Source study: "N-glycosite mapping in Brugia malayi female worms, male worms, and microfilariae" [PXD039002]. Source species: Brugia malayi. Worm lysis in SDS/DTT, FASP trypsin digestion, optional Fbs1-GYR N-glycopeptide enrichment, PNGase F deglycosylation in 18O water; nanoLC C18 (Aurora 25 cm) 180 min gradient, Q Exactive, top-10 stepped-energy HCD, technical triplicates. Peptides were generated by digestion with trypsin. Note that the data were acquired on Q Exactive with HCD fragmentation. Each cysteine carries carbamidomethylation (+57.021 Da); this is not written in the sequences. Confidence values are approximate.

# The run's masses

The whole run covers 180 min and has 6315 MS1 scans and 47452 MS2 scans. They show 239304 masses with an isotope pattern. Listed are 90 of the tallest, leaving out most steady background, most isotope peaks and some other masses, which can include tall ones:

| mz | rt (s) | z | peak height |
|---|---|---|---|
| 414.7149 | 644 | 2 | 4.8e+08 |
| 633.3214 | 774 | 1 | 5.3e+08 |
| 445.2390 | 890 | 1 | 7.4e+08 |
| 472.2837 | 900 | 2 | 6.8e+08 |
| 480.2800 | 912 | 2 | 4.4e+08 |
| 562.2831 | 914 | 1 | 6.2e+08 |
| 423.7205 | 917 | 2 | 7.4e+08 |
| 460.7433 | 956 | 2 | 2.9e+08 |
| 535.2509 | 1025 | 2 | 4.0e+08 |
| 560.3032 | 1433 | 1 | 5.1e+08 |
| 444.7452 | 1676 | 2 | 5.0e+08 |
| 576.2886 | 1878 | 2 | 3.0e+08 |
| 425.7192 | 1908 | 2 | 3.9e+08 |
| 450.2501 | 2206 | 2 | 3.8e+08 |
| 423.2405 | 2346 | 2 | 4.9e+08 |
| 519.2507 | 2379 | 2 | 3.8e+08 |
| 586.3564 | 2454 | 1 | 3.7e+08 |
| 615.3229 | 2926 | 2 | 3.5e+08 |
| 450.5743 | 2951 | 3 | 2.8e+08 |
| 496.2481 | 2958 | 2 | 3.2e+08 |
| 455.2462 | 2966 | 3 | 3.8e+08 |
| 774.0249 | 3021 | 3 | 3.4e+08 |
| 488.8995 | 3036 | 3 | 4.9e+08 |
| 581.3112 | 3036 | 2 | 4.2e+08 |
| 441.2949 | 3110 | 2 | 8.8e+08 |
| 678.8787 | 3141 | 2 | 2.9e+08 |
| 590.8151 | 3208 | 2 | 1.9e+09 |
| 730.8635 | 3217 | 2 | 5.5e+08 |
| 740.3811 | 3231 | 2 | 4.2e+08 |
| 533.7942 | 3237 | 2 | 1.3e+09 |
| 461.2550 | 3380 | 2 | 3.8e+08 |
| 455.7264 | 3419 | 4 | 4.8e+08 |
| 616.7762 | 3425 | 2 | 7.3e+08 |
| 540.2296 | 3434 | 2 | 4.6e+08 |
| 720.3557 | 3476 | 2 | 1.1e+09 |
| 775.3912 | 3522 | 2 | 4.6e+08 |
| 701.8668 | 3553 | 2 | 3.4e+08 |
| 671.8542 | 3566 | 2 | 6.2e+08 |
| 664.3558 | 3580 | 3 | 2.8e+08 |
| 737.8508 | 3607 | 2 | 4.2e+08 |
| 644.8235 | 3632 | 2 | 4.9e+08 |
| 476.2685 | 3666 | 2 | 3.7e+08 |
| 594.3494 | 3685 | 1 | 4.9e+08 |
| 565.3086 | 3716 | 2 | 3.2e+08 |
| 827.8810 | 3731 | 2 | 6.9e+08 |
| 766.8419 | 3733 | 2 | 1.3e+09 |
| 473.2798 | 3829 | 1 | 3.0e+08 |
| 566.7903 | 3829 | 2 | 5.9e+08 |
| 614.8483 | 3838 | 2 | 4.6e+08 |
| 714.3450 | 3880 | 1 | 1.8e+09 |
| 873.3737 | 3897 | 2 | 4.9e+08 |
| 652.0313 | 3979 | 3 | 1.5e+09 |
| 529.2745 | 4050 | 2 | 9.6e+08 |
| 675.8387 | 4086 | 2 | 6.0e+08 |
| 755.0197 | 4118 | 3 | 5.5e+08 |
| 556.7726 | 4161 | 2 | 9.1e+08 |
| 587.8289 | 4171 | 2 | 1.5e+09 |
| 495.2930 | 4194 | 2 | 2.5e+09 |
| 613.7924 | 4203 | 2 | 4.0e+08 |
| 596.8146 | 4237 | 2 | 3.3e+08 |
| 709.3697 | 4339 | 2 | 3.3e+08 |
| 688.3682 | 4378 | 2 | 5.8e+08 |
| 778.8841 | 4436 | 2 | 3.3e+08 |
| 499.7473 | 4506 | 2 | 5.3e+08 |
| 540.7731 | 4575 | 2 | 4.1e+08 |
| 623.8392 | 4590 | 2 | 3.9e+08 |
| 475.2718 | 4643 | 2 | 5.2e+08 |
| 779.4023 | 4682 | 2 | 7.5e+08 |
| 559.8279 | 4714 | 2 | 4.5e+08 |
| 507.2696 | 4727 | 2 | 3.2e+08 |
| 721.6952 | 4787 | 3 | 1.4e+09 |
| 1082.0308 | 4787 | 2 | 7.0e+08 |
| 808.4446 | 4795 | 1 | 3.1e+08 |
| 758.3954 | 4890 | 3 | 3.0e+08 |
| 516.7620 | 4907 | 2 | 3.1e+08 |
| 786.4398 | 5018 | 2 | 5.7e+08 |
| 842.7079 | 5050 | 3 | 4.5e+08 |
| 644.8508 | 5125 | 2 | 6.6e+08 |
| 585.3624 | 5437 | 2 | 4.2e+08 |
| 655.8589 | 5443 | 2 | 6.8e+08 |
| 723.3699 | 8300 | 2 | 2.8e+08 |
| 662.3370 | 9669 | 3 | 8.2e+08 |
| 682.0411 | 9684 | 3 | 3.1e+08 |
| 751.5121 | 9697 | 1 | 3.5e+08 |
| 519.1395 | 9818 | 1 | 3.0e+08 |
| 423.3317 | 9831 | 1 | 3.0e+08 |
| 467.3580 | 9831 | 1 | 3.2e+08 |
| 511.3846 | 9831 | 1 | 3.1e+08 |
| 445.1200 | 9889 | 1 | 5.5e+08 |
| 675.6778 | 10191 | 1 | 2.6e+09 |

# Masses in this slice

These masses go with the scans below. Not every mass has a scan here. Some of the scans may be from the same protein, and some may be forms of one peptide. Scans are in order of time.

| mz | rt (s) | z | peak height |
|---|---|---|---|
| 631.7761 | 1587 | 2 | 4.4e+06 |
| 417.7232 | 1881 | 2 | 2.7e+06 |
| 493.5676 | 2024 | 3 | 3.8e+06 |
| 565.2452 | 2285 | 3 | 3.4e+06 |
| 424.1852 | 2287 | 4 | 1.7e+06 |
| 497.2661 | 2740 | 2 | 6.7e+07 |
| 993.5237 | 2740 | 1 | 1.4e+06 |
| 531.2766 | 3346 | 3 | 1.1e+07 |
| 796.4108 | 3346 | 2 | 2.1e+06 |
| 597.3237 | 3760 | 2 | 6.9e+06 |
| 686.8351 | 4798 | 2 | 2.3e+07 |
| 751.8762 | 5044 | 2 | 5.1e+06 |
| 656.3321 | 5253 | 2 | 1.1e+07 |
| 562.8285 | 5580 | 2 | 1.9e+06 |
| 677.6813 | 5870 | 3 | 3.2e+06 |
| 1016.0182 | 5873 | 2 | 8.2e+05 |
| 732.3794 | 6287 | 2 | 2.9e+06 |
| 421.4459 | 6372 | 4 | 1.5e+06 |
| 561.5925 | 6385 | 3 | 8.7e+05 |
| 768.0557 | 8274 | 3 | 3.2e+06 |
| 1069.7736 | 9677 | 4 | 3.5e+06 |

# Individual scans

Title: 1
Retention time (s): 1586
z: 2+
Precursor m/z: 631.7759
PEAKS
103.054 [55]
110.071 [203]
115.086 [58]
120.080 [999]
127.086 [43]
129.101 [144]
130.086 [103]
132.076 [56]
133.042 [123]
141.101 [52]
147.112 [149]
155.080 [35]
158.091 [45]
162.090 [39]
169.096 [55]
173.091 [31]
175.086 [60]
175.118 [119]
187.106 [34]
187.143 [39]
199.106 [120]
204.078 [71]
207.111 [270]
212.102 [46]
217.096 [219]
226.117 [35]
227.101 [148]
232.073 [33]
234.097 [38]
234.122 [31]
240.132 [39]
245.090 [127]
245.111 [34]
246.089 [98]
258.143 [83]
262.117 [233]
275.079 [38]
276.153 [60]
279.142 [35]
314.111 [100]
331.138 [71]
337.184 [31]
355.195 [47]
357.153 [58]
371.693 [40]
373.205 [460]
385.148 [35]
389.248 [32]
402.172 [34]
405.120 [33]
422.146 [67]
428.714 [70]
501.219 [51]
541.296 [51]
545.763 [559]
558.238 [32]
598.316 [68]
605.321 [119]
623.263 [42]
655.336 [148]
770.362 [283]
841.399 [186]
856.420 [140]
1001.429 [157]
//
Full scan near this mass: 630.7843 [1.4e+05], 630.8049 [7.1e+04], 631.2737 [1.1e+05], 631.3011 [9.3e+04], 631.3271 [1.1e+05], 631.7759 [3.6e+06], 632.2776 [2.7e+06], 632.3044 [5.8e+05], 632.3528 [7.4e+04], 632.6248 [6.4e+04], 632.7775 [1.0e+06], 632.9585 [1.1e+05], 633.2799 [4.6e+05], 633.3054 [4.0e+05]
Leading candidate: FNCAN[Deamidated]GGPAPEK (confidence 0.99)
Peak annotations: 147.112 y1, 276.153 y2, 373.205 y3, 541.296 y5, 598.316 y6, 655.336 y7, 770.362 y8, 841.399 y9, 1001.429 y10, 501.219 y10(2+), 558.238 y11(2+), 262.117 b2, 422.146 b3, 129.101 y1-18, 130.086 y1-17, 258.143 y2-18, 355.195 y3-18, 245.090 b2-17, 405.120 b3-17, 234.122 a2, 623.263 p-17(2+), 127.086 int. GP-28, 141.101 int. PA-28, 155.080 int. GP, 169.096 int. PA, 199.106 int. PE-28, 204.078 int. CA-28, 212.102 int. GGP, 226.117 int. GPA, 227.101 int. PE, 232.073 int. CA, 275.079 int. NC, 120.080 imm. F, 133.042 imm. C(cam)

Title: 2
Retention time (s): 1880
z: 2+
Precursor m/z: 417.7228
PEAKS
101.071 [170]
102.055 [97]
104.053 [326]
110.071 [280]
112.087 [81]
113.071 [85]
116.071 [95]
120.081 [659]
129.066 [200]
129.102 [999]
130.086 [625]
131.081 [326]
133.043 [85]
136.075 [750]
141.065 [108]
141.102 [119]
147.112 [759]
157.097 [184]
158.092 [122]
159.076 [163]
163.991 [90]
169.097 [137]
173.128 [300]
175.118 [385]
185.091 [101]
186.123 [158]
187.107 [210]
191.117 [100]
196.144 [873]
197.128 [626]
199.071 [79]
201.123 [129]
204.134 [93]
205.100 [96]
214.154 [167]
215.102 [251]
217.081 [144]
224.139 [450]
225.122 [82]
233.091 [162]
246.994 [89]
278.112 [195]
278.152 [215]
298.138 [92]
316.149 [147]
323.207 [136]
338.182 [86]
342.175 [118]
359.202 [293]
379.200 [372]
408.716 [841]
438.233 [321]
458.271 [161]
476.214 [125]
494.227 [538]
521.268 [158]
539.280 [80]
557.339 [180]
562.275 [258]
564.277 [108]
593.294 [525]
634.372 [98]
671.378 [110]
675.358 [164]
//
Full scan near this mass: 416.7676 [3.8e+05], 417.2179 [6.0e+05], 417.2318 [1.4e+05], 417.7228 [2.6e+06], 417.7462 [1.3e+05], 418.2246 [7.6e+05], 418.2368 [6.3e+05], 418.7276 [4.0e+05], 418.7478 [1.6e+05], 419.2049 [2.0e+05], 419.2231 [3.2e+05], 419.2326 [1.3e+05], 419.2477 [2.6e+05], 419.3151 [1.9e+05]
Leading candidate: QLVDTMK (confidence 0.99)
Peak annotations: 147.112 y1, 278.152 y2, 379.200 y3, 494.227 y4, 593.294 y5, 129.102 y1-18, 130.086 y1-17, 476.214 y4-18, 224.139 b2-18, 225.122 b2-17, 323.207 b3-18, 438.233 b4-18, 539.280 b5-18, 101.071 a1, 214.154 a2, 408.716 p-18(2+), 298.138 int. VDT-18, 316.149 int. VDT, 104.053 imm. M

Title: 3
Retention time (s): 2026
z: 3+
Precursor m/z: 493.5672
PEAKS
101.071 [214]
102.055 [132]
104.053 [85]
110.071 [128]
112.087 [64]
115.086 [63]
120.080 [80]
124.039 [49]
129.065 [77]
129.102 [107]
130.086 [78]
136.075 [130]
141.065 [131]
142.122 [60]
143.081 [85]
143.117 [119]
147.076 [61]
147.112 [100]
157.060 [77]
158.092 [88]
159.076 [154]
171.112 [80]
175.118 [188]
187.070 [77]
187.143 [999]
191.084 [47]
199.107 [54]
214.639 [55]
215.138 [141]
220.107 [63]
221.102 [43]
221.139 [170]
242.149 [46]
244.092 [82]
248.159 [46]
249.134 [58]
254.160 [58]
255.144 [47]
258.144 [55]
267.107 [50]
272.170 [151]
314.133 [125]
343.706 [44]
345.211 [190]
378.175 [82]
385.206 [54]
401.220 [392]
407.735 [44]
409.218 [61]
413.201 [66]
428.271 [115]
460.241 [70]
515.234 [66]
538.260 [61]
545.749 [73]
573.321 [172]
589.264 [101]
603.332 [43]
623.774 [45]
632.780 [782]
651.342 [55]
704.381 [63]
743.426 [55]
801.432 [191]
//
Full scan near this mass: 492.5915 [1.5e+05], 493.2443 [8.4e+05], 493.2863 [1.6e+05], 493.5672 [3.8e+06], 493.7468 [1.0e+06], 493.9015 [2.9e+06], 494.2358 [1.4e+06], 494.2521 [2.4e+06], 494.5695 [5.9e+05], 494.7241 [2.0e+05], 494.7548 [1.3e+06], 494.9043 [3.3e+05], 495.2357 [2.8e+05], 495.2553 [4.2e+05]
Leading candidate: TLSSSMEEADRPR (confidence 0.99)
Peak annotations: 175.118 y1, 272.170 y2, 428.271 y3, 214.639 y3(2+), 545.749 y9(2+), 589.264 y10(2+), 632.780 y11(2+), 215.138 b2, 158.092 y1-17, 254.160 y2-18, 255.144 y2-17, 623.774 y11-18(2+), 187.143 a2, 102.055 imm. E, 104.053 imm. M, 112.087 imm. R-17

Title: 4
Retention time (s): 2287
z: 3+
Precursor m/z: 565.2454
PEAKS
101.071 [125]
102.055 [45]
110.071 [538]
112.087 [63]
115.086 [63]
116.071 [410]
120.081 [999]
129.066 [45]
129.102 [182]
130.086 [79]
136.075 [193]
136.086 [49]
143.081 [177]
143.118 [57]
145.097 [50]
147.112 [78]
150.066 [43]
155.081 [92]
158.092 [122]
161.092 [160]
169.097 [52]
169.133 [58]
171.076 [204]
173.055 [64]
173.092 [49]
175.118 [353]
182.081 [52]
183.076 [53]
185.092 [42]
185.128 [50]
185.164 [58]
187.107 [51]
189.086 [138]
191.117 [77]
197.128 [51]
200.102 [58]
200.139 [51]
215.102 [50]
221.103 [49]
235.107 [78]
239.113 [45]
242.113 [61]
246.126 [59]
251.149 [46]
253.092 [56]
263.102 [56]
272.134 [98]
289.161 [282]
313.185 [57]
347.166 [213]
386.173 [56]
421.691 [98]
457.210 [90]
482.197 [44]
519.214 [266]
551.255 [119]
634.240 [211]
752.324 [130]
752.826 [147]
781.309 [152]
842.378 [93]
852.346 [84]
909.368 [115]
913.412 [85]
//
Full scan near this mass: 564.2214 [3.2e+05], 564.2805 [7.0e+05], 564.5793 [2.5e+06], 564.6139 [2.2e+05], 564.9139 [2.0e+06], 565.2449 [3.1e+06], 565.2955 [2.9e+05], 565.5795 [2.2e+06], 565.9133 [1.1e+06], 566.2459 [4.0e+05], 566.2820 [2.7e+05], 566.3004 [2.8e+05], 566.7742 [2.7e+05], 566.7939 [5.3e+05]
Leading candidate: KGEHDFGAAFDGDGDR (confidence 0.90)
Peak annotations: 175.118 y1, 347.166 y3, 519.214 y5, 634.240 y6, 781.309 y7, 852.346 y8, 386.173 b7(2+), 842.378 b8, 421.691 b8(2+), 913.412 b9, 457.210 b9(2+), 158.092 y1-17, 272.134 y2-18, 482.197 y10-17(2+), 169.097 b2-17, 101.071 int. GA-28, 115.086 int. AA-28, 129.066 int. GA, 143.081 int. AA, 173.055 int. DG, 200.102 int. GAA, 235.107 int. DF-28, 253.092 int. HD, 263.102 int. DF, 102.055 imm. E, 110.071 imm. H, 112.087 imm. R-17, 120.081 imm. F

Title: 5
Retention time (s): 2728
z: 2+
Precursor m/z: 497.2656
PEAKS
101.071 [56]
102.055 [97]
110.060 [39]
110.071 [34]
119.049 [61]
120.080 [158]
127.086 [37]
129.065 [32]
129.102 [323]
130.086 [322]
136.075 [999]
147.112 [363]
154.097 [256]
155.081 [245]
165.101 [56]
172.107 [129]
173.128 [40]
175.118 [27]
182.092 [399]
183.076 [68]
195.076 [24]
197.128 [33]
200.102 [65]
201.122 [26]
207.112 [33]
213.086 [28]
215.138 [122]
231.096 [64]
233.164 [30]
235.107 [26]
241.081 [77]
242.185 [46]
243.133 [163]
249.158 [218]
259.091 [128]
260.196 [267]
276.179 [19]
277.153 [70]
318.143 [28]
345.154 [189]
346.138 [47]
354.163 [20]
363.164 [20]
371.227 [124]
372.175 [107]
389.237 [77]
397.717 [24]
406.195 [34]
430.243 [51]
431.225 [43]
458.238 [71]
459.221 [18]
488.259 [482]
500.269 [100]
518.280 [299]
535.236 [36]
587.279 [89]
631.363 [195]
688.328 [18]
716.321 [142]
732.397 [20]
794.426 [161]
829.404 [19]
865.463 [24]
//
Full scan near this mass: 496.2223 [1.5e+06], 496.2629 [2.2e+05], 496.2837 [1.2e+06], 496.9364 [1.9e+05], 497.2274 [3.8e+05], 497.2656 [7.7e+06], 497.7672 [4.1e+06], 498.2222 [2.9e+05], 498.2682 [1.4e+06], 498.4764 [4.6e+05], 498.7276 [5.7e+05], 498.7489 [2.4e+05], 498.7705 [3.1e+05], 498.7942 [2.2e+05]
Leading candidate: QAYIEELK (confidence 0.99)
Peak annotations: 147.112 y1, 260.196 y2, 389.237 y3, 518.280 y4, 631.363 y5, 794.426 y6, 397.717 y6(2+), 865.463 y7, 200.102 b2, 363.164 b3, 129.102 y1-18, 130.086 y1-17, 242.185 y2-18, 371.227 y3-18, 500.269 y4-18, 182.092 b2-18, 183.076 b2-17, 345.154 b3-18, 346.138 b3-17, 458.238 b4-18, 459.221 b4-17, 587.279 b5-18, 716.321 b6-18, 829.404 b7-18, 101.071 a1, 172.107 a2, 488.259 p-18(2+), 207.112 int. AY-28, 215.138 int. IE-28, 231.096 int. EE-28, 235.107 int. AY, 241.081 int. EE-18, 243.133 int. IE, 249.158 int. YI-28, 259.091 int. EE, 277.153 int. YI, 354.163 int. IEE-18, 372.175 int. IEE, 406.195 int. YIE, 535.236 int. YIEE, 102.055 imm. E, 136.075 imm. Y

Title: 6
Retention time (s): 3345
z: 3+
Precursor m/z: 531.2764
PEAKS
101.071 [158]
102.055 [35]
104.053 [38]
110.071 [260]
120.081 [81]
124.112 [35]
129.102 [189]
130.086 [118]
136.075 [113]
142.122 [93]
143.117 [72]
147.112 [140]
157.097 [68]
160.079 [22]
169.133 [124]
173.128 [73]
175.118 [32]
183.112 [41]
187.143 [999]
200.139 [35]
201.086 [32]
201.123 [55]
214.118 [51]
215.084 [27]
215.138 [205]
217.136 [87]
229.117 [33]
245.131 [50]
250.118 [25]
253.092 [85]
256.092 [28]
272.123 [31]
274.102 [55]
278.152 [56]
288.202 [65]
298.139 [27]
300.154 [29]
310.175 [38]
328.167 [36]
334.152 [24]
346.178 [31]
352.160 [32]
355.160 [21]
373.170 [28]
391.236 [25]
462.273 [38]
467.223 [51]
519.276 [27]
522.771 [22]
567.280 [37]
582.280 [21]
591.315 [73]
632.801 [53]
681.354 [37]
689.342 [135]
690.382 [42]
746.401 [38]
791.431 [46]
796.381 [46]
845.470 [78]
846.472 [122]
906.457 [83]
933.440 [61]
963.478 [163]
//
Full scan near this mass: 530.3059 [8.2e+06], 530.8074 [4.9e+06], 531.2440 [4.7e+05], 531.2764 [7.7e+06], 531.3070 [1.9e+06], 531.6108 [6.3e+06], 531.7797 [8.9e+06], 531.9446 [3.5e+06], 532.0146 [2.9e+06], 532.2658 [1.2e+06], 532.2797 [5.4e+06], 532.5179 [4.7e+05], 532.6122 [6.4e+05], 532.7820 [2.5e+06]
Leading candidate: TIIMTVHDVGTNYK (confidence 0.99)
Peak annotations: 147.112 y1, 310.175 y2, 582.280 y5, 681.354 y6, 796.381 y7, 933.440 y8, 467.223 y8(2+), 567.280 y10(2+), 632.801 y11(2+), 689.342 y12(2+), 215.138 b2, 129.102 y1-18, 130.086 y1-17, 187.143 a2, 173.128 int. TV-28, 183.112 int. TV-18, 201.123 int. TV, 217.136 int. IM-28, 245.131 int. IM, 253.092 int. HD, 328.167 int. IMT-18, 346.178 int. IMT, 352.160 int. VHD, 104.053 imm. M, 110.071 imm. H, 136.075 imm. Y
Likely also present: VGDTVEALMK, charge 2, m/z 531.78; its peaks: 157.097 b2, 272.123 b3, 278.152 y2, 373.170 b4, 391.236 y3, 462.273 y4, 591.315 y5, 690.382 y6, 791.431 y7, 906.457 y8, 963.478 y9

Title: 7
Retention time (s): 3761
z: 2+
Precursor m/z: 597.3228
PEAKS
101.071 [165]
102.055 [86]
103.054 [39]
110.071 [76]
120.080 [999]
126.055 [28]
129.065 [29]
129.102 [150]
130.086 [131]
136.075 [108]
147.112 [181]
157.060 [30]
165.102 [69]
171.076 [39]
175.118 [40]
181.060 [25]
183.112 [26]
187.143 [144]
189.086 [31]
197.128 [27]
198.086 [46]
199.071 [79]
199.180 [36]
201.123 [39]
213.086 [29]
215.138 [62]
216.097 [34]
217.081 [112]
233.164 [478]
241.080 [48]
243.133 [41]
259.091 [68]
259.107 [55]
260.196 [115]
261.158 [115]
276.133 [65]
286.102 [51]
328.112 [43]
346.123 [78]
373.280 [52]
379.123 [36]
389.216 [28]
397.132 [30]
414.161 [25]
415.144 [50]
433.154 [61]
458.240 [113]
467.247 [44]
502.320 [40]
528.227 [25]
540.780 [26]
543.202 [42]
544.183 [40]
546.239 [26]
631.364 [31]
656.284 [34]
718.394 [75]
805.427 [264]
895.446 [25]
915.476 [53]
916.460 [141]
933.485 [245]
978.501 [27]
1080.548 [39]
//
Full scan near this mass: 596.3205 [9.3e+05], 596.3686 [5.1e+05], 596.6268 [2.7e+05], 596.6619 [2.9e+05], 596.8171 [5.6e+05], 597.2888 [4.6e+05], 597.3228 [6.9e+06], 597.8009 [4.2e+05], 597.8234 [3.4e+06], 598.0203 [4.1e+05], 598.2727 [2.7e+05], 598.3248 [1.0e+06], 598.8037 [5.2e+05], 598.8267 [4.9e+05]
Leading candidate: LFQSSEELLK (confidence 0.99)
Peak annotations: 147.112 y1, 260.196 y2, 373.280 y3, 502.320 y4, 631.364 y5, 718.394 y6, 805.427 y7, 933.485 y8, 467.247 y8(2+), 1080.548 y9, 540.780 y9(2+), 261.158 b2, 389.216 b3, 129.102 y1-18, 130.086 y1-17, 915.476 y8-18, 916.460 y8-17, 458.240 b4-18, 233.164 a2, 189.086 int. SE-28, 198.086 int. QS-18, 199.071 int. SE-18, 215.138 int. EL-28, 216.097 int. QS, 217.081 int. SE, 241.080 int. EE-18, 243.133 int. EL, 259.091 int. EE, 276.133 int. FQ, 328.112 int. SEE-18, 346.123 int. SEE, 433.154 int. SSEE, 101.071 imm. Q, 102.055 imm. E, 120.080 imm. F

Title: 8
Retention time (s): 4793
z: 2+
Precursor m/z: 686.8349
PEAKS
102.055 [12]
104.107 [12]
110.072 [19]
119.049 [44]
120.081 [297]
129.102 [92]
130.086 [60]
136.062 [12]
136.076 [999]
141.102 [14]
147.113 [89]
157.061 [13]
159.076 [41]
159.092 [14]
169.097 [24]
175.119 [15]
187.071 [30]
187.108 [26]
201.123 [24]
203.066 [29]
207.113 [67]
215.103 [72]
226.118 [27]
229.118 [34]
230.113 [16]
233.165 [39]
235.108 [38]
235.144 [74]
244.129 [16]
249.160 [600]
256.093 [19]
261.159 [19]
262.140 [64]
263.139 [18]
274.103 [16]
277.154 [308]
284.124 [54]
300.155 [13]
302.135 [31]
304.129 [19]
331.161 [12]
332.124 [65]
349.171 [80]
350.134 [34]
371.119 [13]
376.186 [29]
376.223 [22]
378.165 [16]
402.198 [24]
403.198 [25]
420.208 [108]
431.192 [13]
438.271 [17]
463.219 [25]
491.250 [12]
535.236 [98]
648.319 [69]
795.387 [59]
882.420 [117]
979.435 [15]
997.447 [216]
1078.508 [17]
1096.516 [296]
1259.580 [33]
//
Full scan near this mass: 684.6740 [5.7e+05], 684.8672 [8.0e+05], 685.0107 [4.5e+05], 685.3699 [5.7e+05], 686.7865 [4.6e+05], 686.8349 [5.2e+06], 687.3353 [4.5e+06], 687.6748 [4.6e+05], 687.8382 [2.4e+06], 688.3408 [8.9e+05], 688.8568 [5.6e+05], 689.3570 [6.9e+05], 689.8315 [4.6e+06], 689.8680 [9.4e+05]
Leading candidate: LYVDSFIDASDK (confidence 0.99)
Peak annotations: 147.113 y1, 262.140 y2, 349.171 y3, 420.208 y4, 535.236 y5, 648.319 y6, 795.387 y7, 882.420 y8, 997.447 y9, 1096.516 y10, 1259.580 y11, 277.154 b2, 376.223 b3, 491.250 b4, 129.102 y1-18, 130.086 y1-17, 244.129 y2-18, 331.161 y3-18, 402.198 y4-18, 979.435 y9-18, 1078.508 y10-18, 249.160 a2, 159.076 int. AS, 187.071 int. DA, 187.108 int. VD-28, 201.123 int. ID-28, 203.066 int. DS, 207.113 int. SF-28, 215.103 int. VD, 229.118 int. ID, 233.165 int. FI-28, 235.108 int. SF, 235.144 int. YV-28, 256.093 int. DAS-18, 261.159 int. FI, 263.139 int. YV, 274.103 int. DAS, 284.124 int. VDS-18, 300.155 int. IDA, 302.135 int. VDS, 332.124 int. DSF-18, 350.134 int. DSF, 376.186 int. FID, 378.165 int. YVD, 463.219 int. DSFI, 120.081 imm. F, 136.076 imm. Y

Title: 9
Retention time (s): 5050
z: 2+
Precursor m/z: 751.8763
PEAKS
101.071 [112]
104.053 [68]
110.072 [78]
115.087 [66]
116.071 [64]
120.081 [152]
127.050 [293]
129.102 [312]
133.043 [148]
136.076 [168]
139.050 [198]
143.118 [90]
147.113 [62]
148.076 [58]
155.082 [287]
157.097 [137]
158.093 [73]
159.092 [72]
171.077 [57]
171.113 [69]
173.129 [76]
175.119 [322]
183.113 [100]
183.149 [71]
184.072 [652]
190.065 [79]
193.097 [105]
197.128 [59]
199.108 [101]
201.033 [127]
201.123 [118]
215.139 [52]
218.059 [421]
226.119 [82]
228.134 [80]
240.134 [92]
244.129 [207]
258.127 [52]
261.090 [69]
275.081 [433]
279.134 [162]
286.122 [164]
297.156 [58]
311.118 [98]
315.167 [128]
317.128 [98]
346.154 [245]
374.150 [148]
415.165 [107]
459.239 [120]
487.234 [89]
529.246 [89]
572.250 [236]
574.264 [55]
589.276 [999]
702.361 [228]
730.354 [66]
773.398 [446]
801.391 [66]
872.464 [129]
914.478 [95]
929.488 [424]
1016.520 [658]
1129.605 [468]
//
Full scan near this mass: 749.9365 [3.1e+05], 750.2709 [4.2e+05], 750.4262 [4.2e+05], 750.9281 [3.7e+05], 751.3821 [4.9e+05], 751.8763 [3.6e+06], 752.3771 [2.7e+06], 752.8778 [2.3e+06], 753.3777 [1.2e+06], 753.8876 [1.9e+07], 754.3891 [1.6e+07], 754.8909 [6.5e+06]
Leading candidate: GCGVLSGVAIPGMER (confidence 0.99)
Peak annotations: 175.119 y1, 589.276 y5, 702.361 y6, 773.398 y7, 872.464 y8, 929.488 y9, 1016.520 y10, 1129.605 y11, 218.059 b2, 275.081 b3, 374.150 b4, 487.234 b5, 574.264 b6, 730.354 b8, 801.391 b9, 914.478 b10, 158.093 y1-17, 572.250 y5-17, 190.065 a2, 346.154 a4, 459.239 a5, 129.102 int. GV-28, 143.118 int. VA-28, 155.082 int. PG, 157.097 int. GV, 171.113 int. VA, 173.129 int. LS-28, 183.113 int. LS-18, 201.123 int. LS, 226.119 int. SGV-18, 228.134 int. GVA, 244.129 int. SGV, 261.090 int. ME, 286.122 int. PGM, 315.167 int. SGVA, 317.128 int. CGV, 415.165 int. PGME, 104.053 imm. M, 133.043 imm. C(cam)

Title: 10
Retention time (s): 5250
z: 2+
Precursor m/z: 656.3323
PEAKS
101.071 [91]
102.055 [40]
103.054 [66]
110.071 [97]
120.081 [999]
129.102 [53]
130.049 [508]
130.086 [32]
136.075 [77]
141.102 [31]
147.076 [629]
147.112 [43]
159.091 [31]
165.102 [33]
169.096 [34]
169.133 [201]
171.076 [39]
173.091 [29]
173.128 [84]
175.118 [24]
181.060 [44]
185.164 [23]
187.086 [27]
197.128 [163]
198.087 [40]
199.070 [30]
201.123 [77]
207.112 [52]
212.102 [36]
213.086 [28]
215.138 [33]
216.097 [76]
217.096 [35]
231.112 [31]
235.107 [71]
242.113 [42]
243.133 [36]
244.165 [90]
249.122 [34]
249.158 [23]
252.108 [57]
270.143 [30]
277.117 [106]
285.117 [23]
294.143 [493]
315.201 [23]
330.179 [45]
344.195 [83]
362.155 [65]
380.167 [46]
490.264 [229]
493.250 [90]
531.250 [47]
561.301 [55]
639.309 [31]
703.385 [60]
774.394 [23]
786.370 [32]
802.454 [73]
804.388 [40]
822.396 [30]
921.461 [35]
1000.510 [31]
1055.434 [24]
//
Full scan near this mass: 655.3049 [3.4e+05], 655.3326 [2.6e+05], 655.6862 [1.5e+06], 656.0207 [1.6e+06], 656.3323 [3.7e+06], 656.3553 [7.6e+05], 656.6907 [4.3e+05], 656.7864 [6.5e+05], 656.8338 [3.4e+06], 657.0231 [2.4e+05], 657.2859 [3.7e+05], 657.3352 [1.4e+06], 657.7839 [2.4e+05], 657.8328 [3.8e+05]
Leading candidate: FSLSQSTAPVFQ (confidence 0.80); else anything else (confidence 0.20)
Peak annotations: 147.076 y1, 294.143 y2, 490.264 y4, 561.301 y5, 235.107 b2, 822.396 b8, 130.049 y1-17, 277.117 y2-17, 217.096 b2-18, 330.179 b3-18, 804.388 b8-18, 1000.510 b10-18, 207.112 a2, 141.102 int. AP-28, 169.096 int. AP, 169.133 int. PV-28, 173.091 int. TA, 173.128 int. SL-28, 197.128 int. PV, 198.087 int. SQ-18, 201.123 int. SL, 216.097 int. SQ, 270.143 int. TAP, 344.195 int. PVF, 101.071 imm. Q, 120.081 imm. F

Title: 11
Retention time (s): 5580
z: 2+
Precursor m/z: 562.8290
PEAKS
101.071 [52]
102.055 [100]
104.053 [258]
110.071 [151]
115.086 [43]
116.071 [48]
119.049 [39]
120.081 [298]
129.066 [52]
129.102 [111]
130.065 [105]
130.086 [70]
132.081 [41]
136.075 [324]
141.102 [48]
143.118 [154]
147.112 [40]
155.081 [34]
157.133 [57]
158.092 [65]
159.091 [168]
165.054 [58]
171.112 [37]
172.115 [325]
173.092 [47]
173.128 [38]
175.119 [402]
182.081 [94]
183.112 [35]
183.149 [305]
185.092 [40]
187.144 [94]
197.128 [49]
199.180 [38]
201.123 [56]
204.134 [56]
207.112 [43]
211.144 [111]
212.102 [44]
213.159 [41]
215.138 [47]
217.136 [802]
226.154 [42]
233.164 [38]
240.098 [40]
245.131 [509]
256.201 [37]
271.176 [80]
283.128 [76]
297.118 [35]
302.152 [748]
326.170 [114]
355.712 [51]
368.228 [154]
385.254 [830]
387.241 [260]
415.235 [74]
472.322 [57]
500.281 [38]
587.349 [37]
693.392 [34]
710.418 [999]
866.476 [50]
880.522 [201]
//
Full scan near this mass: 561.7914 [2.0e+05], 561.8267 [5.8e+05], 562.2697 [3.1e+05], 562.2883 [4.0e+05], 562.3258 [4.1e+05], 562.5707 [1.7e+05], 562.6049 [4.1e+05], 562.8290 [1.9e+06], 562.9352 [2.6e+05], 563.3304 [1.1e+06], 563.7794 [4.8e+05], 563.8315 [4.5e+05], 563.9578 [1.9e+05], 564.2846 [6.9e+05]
Leading candidate: MLGIPLDPIR (confidence 0.99)
Peak annotations: 175.119 y1, 385.254 y3, 500.281 y4, 710.418 y6, 355.712 y6(2+), 880.522 y8, 245.131 b2, 302.152 b3, 415.235 b4, 158.092 y1-17, 271.176 y2-17, 368.228 y3-17, 693.392 y6-17, 217.136 a2, 387.241 a4, 143.118 int. LG-28, 171.112 int. LG, 183.149 int. IP-28, 211.144 int. IP, 326.170 int. PLD, 104.053 imm. M

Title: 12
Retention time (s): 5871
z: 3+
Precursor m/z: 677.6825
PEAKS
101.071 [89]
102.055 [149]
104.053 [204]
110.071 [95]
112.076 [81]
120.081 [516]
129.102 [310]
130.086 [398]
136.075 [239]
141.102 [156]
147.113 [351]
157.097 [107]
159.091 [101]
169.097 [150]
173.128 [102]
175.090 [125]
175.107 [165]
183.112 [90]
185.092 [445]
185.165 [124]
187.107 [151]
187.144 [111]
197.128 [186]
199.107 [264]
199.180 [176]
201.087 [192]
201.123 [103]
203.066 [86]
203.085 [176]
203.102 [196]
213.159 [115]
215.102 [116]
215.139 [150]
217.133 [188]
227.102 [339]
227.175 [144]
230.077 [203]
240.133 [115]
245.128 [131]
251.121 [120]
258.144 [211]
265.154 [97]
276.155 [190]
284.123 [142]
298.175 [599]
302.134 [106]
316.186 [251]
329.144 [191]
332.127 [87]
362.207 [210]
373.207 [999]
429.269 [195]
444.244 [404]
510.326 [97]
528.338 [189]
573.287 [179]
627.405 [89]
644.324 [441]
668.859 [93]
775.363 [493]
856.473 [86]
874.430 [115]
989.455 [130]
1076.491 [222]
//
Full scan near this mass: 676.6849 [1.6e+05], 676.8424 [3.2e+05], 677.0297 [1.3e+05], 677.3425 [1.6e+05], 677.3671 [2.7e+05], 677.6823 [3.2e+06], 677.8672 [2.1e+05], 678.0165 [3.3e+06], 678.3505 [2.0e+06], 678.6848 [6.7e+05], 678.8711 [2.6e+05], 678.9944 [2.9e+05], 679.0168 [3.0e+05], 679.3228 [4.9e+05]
Leading candidate: TTLLVVDNVSDVMAEAPEK (confidence 0.99)
Peak annotations: 147.113 y1, 276.155 y2, 373.207 y3, 187.107 y3(2+), 444.244 y4, 573.287 y5, 644.324 y6, 775.363 y7, 874.430 y8, 989.455 y9, 1076.491 y10, 203.102 b2, 316.186 b3, 429.269 b4, 528.338 b5, 627.405 b6, 856.473 b8, 129.102 y1-18, 130.086 y1-17, 258.144 y2-18, 185.092 b2-18, 298.175 b3-18, 510.326 b5-18, 175.107 a2, 141.102 int. AP-28, 169.097 int. AP, 175.090 int. MA-28, 185.165 int. LV-28, 187.144 int. TL-28, 197.128 int. TL-18, 199.107 int. PE-28, 199.180 int. LL-28, 201.087 int. AE, 203.066 int. SD, 203.085 int. MA, 213.159 int. LV, 215.102 int. VD, 215.139 int. TL, 227.102 int. PE, 227.175 int. LL, 230.077 int. DN, 284.123 int. VSD-18, 302.134 int. VSD, 329.144 int. VDN, 332.127 int. MAE, 102.055 imm. E, 104.053 imm. M

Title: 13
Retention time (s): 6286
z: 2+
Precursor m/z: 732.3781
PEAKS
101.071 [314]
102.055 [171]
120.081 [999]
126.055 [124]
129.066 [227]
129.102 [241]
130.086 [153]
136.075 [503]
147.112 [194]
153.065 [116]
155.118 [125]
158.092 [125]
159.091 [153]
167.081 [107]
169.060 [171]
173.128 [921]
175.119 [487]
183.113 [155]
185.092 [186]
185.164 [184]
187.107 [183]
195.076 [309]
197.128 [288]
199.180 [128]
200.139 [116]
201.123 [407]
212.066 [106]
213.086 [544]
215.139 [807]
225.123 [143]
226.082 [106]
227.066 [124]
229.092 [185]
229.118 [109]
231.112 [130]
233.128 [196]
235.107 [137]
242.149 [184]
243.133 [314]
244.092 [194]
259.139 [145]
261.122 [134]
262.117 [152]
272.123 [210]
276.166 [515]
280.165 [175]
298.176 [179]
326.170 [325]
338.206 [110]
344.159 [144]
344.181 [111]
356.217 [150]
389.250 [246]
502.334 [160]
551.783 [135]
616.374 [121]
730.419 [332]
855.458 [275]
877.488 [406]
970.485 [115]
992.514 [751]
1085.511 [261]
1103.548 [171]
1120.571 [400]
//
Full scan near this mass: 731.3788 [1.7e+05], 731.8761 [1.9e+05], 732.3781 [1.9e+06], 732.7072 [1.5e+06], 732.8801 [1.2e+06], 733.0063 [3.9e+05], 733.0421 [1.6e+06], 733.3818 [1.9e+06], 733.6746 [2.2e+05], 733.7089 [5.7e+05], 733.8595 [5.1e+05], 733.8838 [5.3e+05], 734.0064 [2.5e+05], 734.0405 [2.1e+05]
Leading candidate: [Acetyl]-TSLQDFNNLITR (confidence 0.99)
Peak annotations: 175.119 y1, 276.166 y2, 389.250 y3, 502.334 y4, 616.374 y5, 730.419 y6, 877.488 y7, 992.514 y8, 1120.571 y9, 344.181 b3, 158.092 y1-17, 259.139 y2-17, 1103.548 y9-17, 551.783 y9-18(2+), 213.086 b2-18, 326.170 b3-18, 101.071 imm. Q, 120.081 imm. F
Likely also present: EILVGDVGQTVDDPYTTFVK, charge 3, m/z 732.71; its peaks: 147.112 y1, 243.133 b2, 356.217 b3, 855.458 y7, 970.485 y8, 1085.511 y9

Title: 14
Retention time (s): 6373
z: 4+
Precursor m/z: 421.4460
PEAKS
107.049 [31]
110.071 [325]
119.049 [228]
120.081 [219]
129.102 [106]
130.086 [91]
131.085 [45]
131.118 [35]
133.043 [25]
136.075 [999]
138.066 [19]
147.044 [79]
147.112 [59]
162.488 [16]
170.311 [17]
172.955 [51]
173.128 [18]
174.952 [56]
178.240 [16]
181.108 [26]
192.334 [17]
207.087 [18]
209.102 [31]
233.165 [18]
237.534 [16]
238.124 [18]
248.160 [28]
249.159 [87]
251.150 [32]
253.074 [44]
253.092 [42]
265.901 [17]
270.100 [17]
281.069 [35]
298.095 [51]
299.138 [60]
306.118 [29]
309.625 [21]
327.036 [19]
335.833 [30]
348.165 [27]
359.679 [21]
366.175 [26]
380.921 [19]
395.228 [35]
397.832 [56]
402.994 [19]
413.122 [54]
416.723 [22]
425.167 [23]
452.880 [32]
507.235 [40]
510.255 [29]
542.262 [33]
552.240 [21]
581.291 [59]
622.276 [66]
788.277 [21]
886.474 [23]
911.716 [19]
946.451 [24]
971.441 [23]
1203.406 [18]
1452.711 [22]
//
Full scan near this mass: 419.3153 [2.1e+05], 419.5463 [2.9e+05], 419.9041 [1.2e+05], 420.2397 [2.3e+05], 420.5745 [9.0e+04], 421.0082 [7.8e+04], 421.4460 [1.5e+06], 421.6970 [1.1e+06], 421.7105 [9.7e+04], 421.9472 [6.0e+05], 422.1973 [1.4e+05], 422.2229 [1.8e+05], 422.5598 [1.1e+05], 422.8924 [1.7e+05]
Leading candidate: YYICHDLHADFTK (confidence 0.99)
Peak annotations: 147.112 y1, 248.160 y2, 395.228 y3, 510.255 y4, 581.291 y5, 359.679 y6(2+), 946.451 y8, 542.262 y9(2+), 622.276 y10(2+), 452.880 y11(3+), 507.235 y12(3+), 129.102 y1-18, 130.086 y1-17, 299.138 a2, 181.108 int. HA-28, 209.102 int. HA, 251.150 int. LH, 253.092 int. HD, 270.100 int. CH-28, 298.095 int. CH, 366.175 int. HDL, 413.122 int. CHD, 110.071 imm. H, 120.081 imm. F, 133.043 imm. C(cam), 136.075 imm. Y

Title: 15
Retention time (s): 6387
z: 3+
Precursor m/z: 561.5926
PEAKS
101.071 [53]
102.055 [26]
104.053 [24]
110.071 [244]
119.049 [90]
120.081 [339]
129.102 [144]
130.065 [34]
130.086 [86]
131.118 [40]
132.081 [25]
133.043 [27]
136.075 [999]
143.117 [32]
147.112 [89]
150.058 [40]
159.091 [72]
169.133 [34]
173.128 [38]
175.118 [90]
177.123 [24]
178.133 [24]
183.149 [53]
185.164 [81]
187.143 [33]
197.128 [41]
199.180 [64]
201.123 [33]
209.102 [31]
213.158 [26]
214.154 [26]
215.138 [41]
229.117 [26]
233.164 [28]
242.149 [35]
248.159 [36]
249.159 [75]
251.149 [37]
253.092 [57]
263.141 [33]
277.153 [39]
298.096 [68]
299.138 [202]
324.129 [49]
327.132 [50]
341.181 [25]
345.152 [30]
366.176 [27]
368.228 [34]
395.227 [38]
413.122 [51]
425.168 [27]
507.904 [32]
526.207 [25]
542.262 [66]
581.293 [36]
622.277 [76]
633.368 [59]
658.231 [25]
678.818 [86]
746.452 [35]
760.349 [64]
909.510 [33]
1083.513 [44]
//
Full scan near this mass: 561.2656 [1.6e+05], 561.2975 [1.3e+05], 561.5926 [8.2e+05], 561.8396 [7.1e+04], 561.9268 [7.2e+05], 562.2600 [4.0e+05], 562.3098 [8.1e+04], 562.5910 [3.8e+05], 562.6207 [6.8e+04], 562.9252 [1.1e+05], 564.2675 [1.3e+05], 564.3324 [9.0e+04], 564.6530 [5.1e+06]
Same neutral mass as scan 14, in a different charge state and at about the same time. The peaks in common include scan 14's y1, y2, y3, y5, y9(2+) and y10(2+).
Leading candidate: YYICHDLHADFTK (confidence 0.99)
Peak annotations: 147.112 y1, 248.159 y2, 395.227 y3, 581.293 y5, 1083.513 y9, 542.262 y9(2+), 622.277 y10(2+), 678.818 y11(2+), 760.349 y12(2+), 327.132 b2, 129.102 y1-18, 130.086 y1-17, 299.138 a2, 201.123 int. DL-28, 209.102 int. HA, 229.117 int. DL, 249.159 int. YI-28, 251.149 int. LH, 253.092 int. HD, 277.153 int. YI, 298.096 int. CH, 324.129 int. HAD, 366.176 int. HDL, 413.122 int. CHD, 526.207 int. ICHD, 110.071 imm. H, 120.081 imm. F, 133.043 imm. C(cam), 136.075 imm. Y

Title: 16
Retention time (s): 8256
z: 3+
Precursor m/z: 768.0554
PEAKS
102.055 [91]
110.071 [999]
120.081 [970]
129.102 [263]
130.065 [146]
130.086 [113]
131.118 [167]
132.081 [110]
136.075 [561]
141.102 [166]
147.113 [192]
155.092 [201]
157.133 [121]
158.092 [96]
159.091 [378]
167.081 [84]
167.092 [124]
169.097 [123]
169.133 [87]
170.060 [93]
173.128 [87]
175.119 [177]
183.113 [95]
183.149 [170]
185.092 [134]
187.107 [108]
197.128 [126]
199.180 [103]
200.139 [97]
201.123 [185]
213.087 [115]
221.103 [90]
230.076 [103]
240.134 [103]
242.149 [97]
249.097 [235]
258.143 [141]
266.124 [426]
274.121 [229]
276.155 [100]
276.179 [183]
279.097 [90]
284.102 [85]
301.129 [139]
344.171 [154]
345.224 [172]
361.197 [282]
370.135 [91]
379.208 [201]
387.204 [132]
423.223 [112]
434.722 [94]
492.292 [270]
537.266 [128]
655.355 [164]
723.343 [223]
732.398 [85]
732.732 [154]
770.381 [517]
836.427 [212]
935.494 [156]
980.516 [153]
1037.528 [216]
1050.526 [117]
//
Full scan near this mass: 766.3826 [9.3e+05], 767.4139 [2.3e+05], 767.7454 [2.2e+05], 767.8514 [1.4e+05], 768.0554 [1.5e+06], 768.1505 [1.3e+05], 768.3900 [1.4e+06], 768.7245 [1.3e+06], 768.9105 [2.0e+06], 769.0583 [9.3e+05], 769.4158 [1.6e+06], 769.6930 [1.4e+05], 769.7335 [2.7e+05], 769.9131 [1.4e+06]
Leading candidate: HQLIYDPIGTNDVIWNFEK (confidence 0.99)
Peak annotations: 147.113 y1, 276.155 y2, 423.223 y3, 537.266 y4, 723.343 y5, 836.427 y6, 935.494 y7, 1050.526 y8, 266.124 b2, 379.208 b3, 492.292 b4, 655.355 b5, 770.381 b6, 980.516 b8, 129.102 y1-18, 130.086 y1-17, 258.143 y2-18, 249.097 b2-17, 361.197 b3-18, 185.092 int. DP-28, 213.087 int. DP, 230.076 int. ND, 242.149 int. QL, 279.097 int. YD, 301.129 int. WN, 102.055 imm. E, 110.071 imm. H, 120.081 imm. F, 136.075 imm. Y, 159.091 imm. W

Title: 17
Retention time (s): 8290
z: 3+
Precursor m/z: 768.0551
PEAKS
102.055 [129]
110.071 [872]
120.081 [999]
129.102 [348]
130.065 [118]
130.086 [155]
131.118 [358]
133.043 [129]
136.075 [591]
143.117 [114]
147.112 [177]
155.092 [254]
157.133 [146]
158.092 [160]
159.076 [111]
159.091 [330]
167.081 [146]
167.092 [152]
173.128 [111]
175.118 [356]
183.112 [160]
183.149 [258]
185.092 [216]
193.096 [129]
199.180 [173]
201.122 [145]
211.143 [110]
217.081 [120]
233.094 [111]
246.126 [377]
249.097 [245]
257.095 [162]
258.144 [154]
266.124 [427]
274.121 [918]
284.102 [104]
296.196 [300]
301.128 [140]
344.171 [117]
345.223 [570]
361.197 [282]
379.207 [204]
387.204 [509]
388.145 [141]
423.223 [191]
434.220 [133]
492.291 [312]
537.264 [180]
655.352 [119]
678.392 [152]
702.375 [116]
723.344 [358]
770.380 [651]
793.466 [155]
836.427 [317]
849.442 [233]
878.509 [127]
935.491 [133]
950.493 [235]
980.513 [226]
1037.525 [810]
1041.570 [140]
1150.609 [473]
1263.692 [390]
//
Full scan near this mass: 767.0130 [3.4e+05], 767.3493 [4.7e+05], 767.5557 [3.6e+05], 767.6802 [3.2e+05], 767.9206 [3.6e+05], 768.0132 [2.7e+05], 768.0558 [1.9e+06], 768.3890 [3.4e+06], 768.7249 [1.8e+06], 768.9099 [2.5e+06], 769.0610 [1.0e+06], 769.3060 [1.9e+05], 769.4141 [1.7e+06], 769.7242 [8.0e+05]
Same precursor as scan 16. Shared peaks include that scan's b6, b8, y1, y3, y4, y5, y6 and y7.
Leading candidate: HQLIYDPIGTNDVIWNFEK (confidence 0.99)
Peak annotations: 147.112 y1, 423.223 y3, 537.264 y4, 723.344 y5, 836.427 y6, 935.491 y7, 266.124 b2, 379.207 b3, 492.291 b4, 655.352 b5, 770.380 b6, 434.220 b7(2+), 980.513 b8, 129.102 y1-18, 130.086 y1-17, 258.144 y2-18, 249.097 b2-17, 361.197 b3-18, 159.076 int. GT, 183.149 int. PI-28, 211.143 int. PI, 301.128 int. WN, 388.145 int. GTND, 102.055 imm. E, 110.071 imm. H, 120.081 imm. F, 136.075 imm. Y, 159.091 imm. W
Likely also present: LCLISTFIEDGIR, charge 2, m/z 768.91; its peaks: 175.118 y1, 274.121 b2, 345.223 y3, 387.204 b3, 702.375 y6, 849.442 y7, 950.493 y8, 1037.525 y9, 1150.609 y10, 1263.692 y11

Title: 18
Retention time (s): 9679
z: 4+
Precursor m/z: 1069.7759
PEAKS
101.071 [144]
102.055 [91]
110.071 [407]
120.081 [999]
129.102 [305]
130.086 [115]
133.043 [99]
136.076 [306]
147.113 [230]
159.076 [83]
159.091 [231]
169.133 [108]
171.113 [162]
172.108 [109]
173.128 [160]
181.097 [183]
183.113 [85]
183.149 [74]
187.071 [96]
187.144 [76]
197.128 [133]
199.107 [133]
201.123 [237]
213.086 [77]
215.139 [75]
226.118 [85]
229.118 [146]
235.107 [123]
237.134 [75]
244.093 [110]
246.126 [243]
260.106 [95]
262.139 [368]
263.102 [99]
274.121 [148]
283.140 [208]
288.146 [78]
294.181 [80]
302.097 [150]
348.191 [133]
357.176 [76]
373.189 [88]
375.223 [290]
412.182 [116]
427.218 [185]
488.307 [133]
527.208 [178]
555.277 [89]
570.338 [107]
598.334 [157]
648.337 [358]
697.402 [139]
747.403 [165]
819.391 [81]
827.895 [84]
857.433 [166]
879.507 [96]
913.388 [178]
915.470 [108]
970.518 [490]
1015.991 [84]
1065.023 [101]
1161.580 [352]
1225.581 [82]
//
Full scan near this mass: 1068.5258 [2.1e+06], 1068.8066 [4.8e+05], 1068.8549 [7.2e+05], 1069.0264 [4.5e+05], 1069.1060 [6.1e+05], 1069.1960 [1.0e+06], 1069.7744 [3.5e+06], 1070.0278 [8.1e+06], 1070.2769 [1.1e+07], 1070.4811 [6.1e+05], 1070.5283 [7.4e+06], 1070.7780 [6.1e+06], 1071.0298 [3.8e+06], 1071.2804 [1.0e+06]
Leading candidate: SIFLHVCIPGQEDSALDFVGDFPTLDQLGEDLVCILDK (confidence 0.90)
Peak annotations: 147.113 y1, 262.139 y2, 375.223 y3, 488.307 y4, 648.337 y5, 747.403 y6, 1161.580 y10, 201.123 b2, 348.191 b3, 598.334 b5, 697.402 b6, 857.433 b7, 970.518 b8, 827.895 b15(2+), 1065.023 b19(2+), 129.102 y1-18, 130.086 y1-17, 183.113 b2-18, 819.391 b15-17(2+), 173.128 a2, 570.338 a5, 159.076 int. SA, 171.113 int. LG, 181.097 int. PT-18, 187.071 int. GE, 187.144 int. TL-28, 197.128 int. TL-18, 199.107 int. PT, 215.139 int. TL, 229.118 int. LD, 235.107 int. DF-28, 237.134 int. HV, 244.093 int. DQ, 246.126 int. CI-28, 260.106 int. VC, 263.102 int. DF, 274.121 int. CI, 283.140 int. PGQ, 302.097 int. GED, 357.176 int. LDQ, 373.189 int. VCI, 412.182 int. PGQE, 427.218 int. PTLD, 527.208 int. PGQED, 555.277 int. PTLDQ, 101.071 imm. Q, 102.055 imm. E, 110.071 imm. H, 120.081 imm. F, 133.043 imm. C(cam)

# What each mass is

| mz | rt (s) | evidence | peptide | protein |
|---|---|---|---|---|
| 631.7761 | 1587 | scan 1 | FNCAN[Deamidated]GGPAPEK | phosphoglucomutase (alpha-D-glucose-1,6-bisphosphate-dependent) (A0A1I9G399) |
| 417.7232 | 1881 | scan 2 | QLVDTMK | phosphoglucomutase (alpha-D-glucose-1,6-bisphosphate-dependent) (A0A1I9G399) |
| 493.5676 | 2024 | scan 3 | TLSSSMEEADRPR | Bm7619 (A0A0H5SCY5) |
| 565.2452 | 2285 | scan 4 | KGEHDFGAAFDGDGDR | phosphoglucomutase (alpha-D-glucose-1,6-bisphosphate-dependent) (A0A1I9G399) |
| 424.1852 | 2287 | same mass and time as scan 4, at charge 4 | KGEHDFGAAFDGDGDR | phosphoglucomutase (alpha-D-glucose-1,6-bisphosphate-dependent) (A0A1I9G399) |
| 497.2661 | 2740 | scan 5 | QAYIEELK | Bm7619 (A0A0H5SCY5) |
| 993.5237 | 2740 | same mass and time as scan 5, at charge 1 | QAYIEELK | Bm7619 (A0A0H5SCY5) |
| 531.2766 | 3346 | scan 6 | TIIMTVHDVGTNYK | Bm7619 (A0A0H5SCY5) |
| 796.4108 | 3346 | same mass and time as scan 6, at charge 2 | TIIMTVHDVGTNYK | Bm7619 (A0A0H5SCY5) |
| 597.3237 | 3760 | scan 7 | LFQSSEELLK | phosphoglucomutase (alpha-D-glucose-1,6-bisphosphate-dependent) (A0A1I9G399) |
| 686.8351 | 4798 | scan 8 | LYVDSFIDASDK | phosphoglucomutase (alpha-D-glucose-1,6-bisphosphate-dependent) (A0A1I9G399) |
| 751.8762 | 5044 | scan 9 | GCGVLSGVAIPGMER | Bm7619 (A0A0H5SCY5) |
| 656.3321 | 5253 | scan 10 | FSLSQSTAPVFQ (uncertain) | Bm7619 (A0A0H5SCY5), if the peptide is right |
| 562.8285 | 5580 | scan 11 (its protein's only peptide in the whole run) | MLGIPLDPIR | bma-hmp-2 (rests on one peptide) |
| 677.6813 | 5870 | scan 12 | TTLLVVDNVSDVMAEAPEK | Bm7619 (A0A0H5SCY5) |
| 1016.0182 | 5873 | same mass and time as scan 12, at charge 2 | TTLLVVDNVSDVMAEAPEK | Bm7619 (A0A0H5SCY5) |
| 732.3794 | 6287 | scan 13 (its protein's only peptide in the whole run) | [Acetyl]-TSLQDFNNLITR | Bma-imb-3 (rests on one peptide) |
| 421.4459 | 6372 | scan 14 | YYICHDLHADFTK | phosphoglucomutase (alpha-D-glucose-1,6-bisphosphate-dependent) (A0A1I9G399) |
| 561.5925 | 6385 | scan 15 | YYICHDLHADFTK | phosphoglucomutase (alpha-D-glucose-1,6-bisphosphate-dependent) (A0A1I9G399) |
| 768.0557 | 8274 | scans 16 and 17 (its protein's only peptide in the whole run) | HQLIYDPIGTNDVIWNFEK | Cuticular glutathione peroxidase (P67877) (rests on one peptide) |
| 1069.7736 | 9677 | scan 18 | SIFLHVCIPGQEDSALDFVGDFPTLDQLGEDLVCILDK | Bm7619 (A0A0H5SCY5) |

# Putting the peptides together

- Scans 1, 2, 4, 7, 8, 14 and 15: 6 peptides of phosphoglucomutase (alpha-D-glucose-1,6-bisphosphate-dependent) (Bm13746, A0A1I9G399). These scans cover residues 139-150, 165-177, 280-302, 539-550 and 553-562 of its 587 residues.
- Scans 3, 5, 6, 9, 12 and 18: 6 peptides of Bm7619 (Bm7619, A0A0H5SCY5). These scans cover residues 33-46, 64-101, 185-192, 252-270, 281-295 and 298-310 of its 323 residues. Scan 10 may belong here too.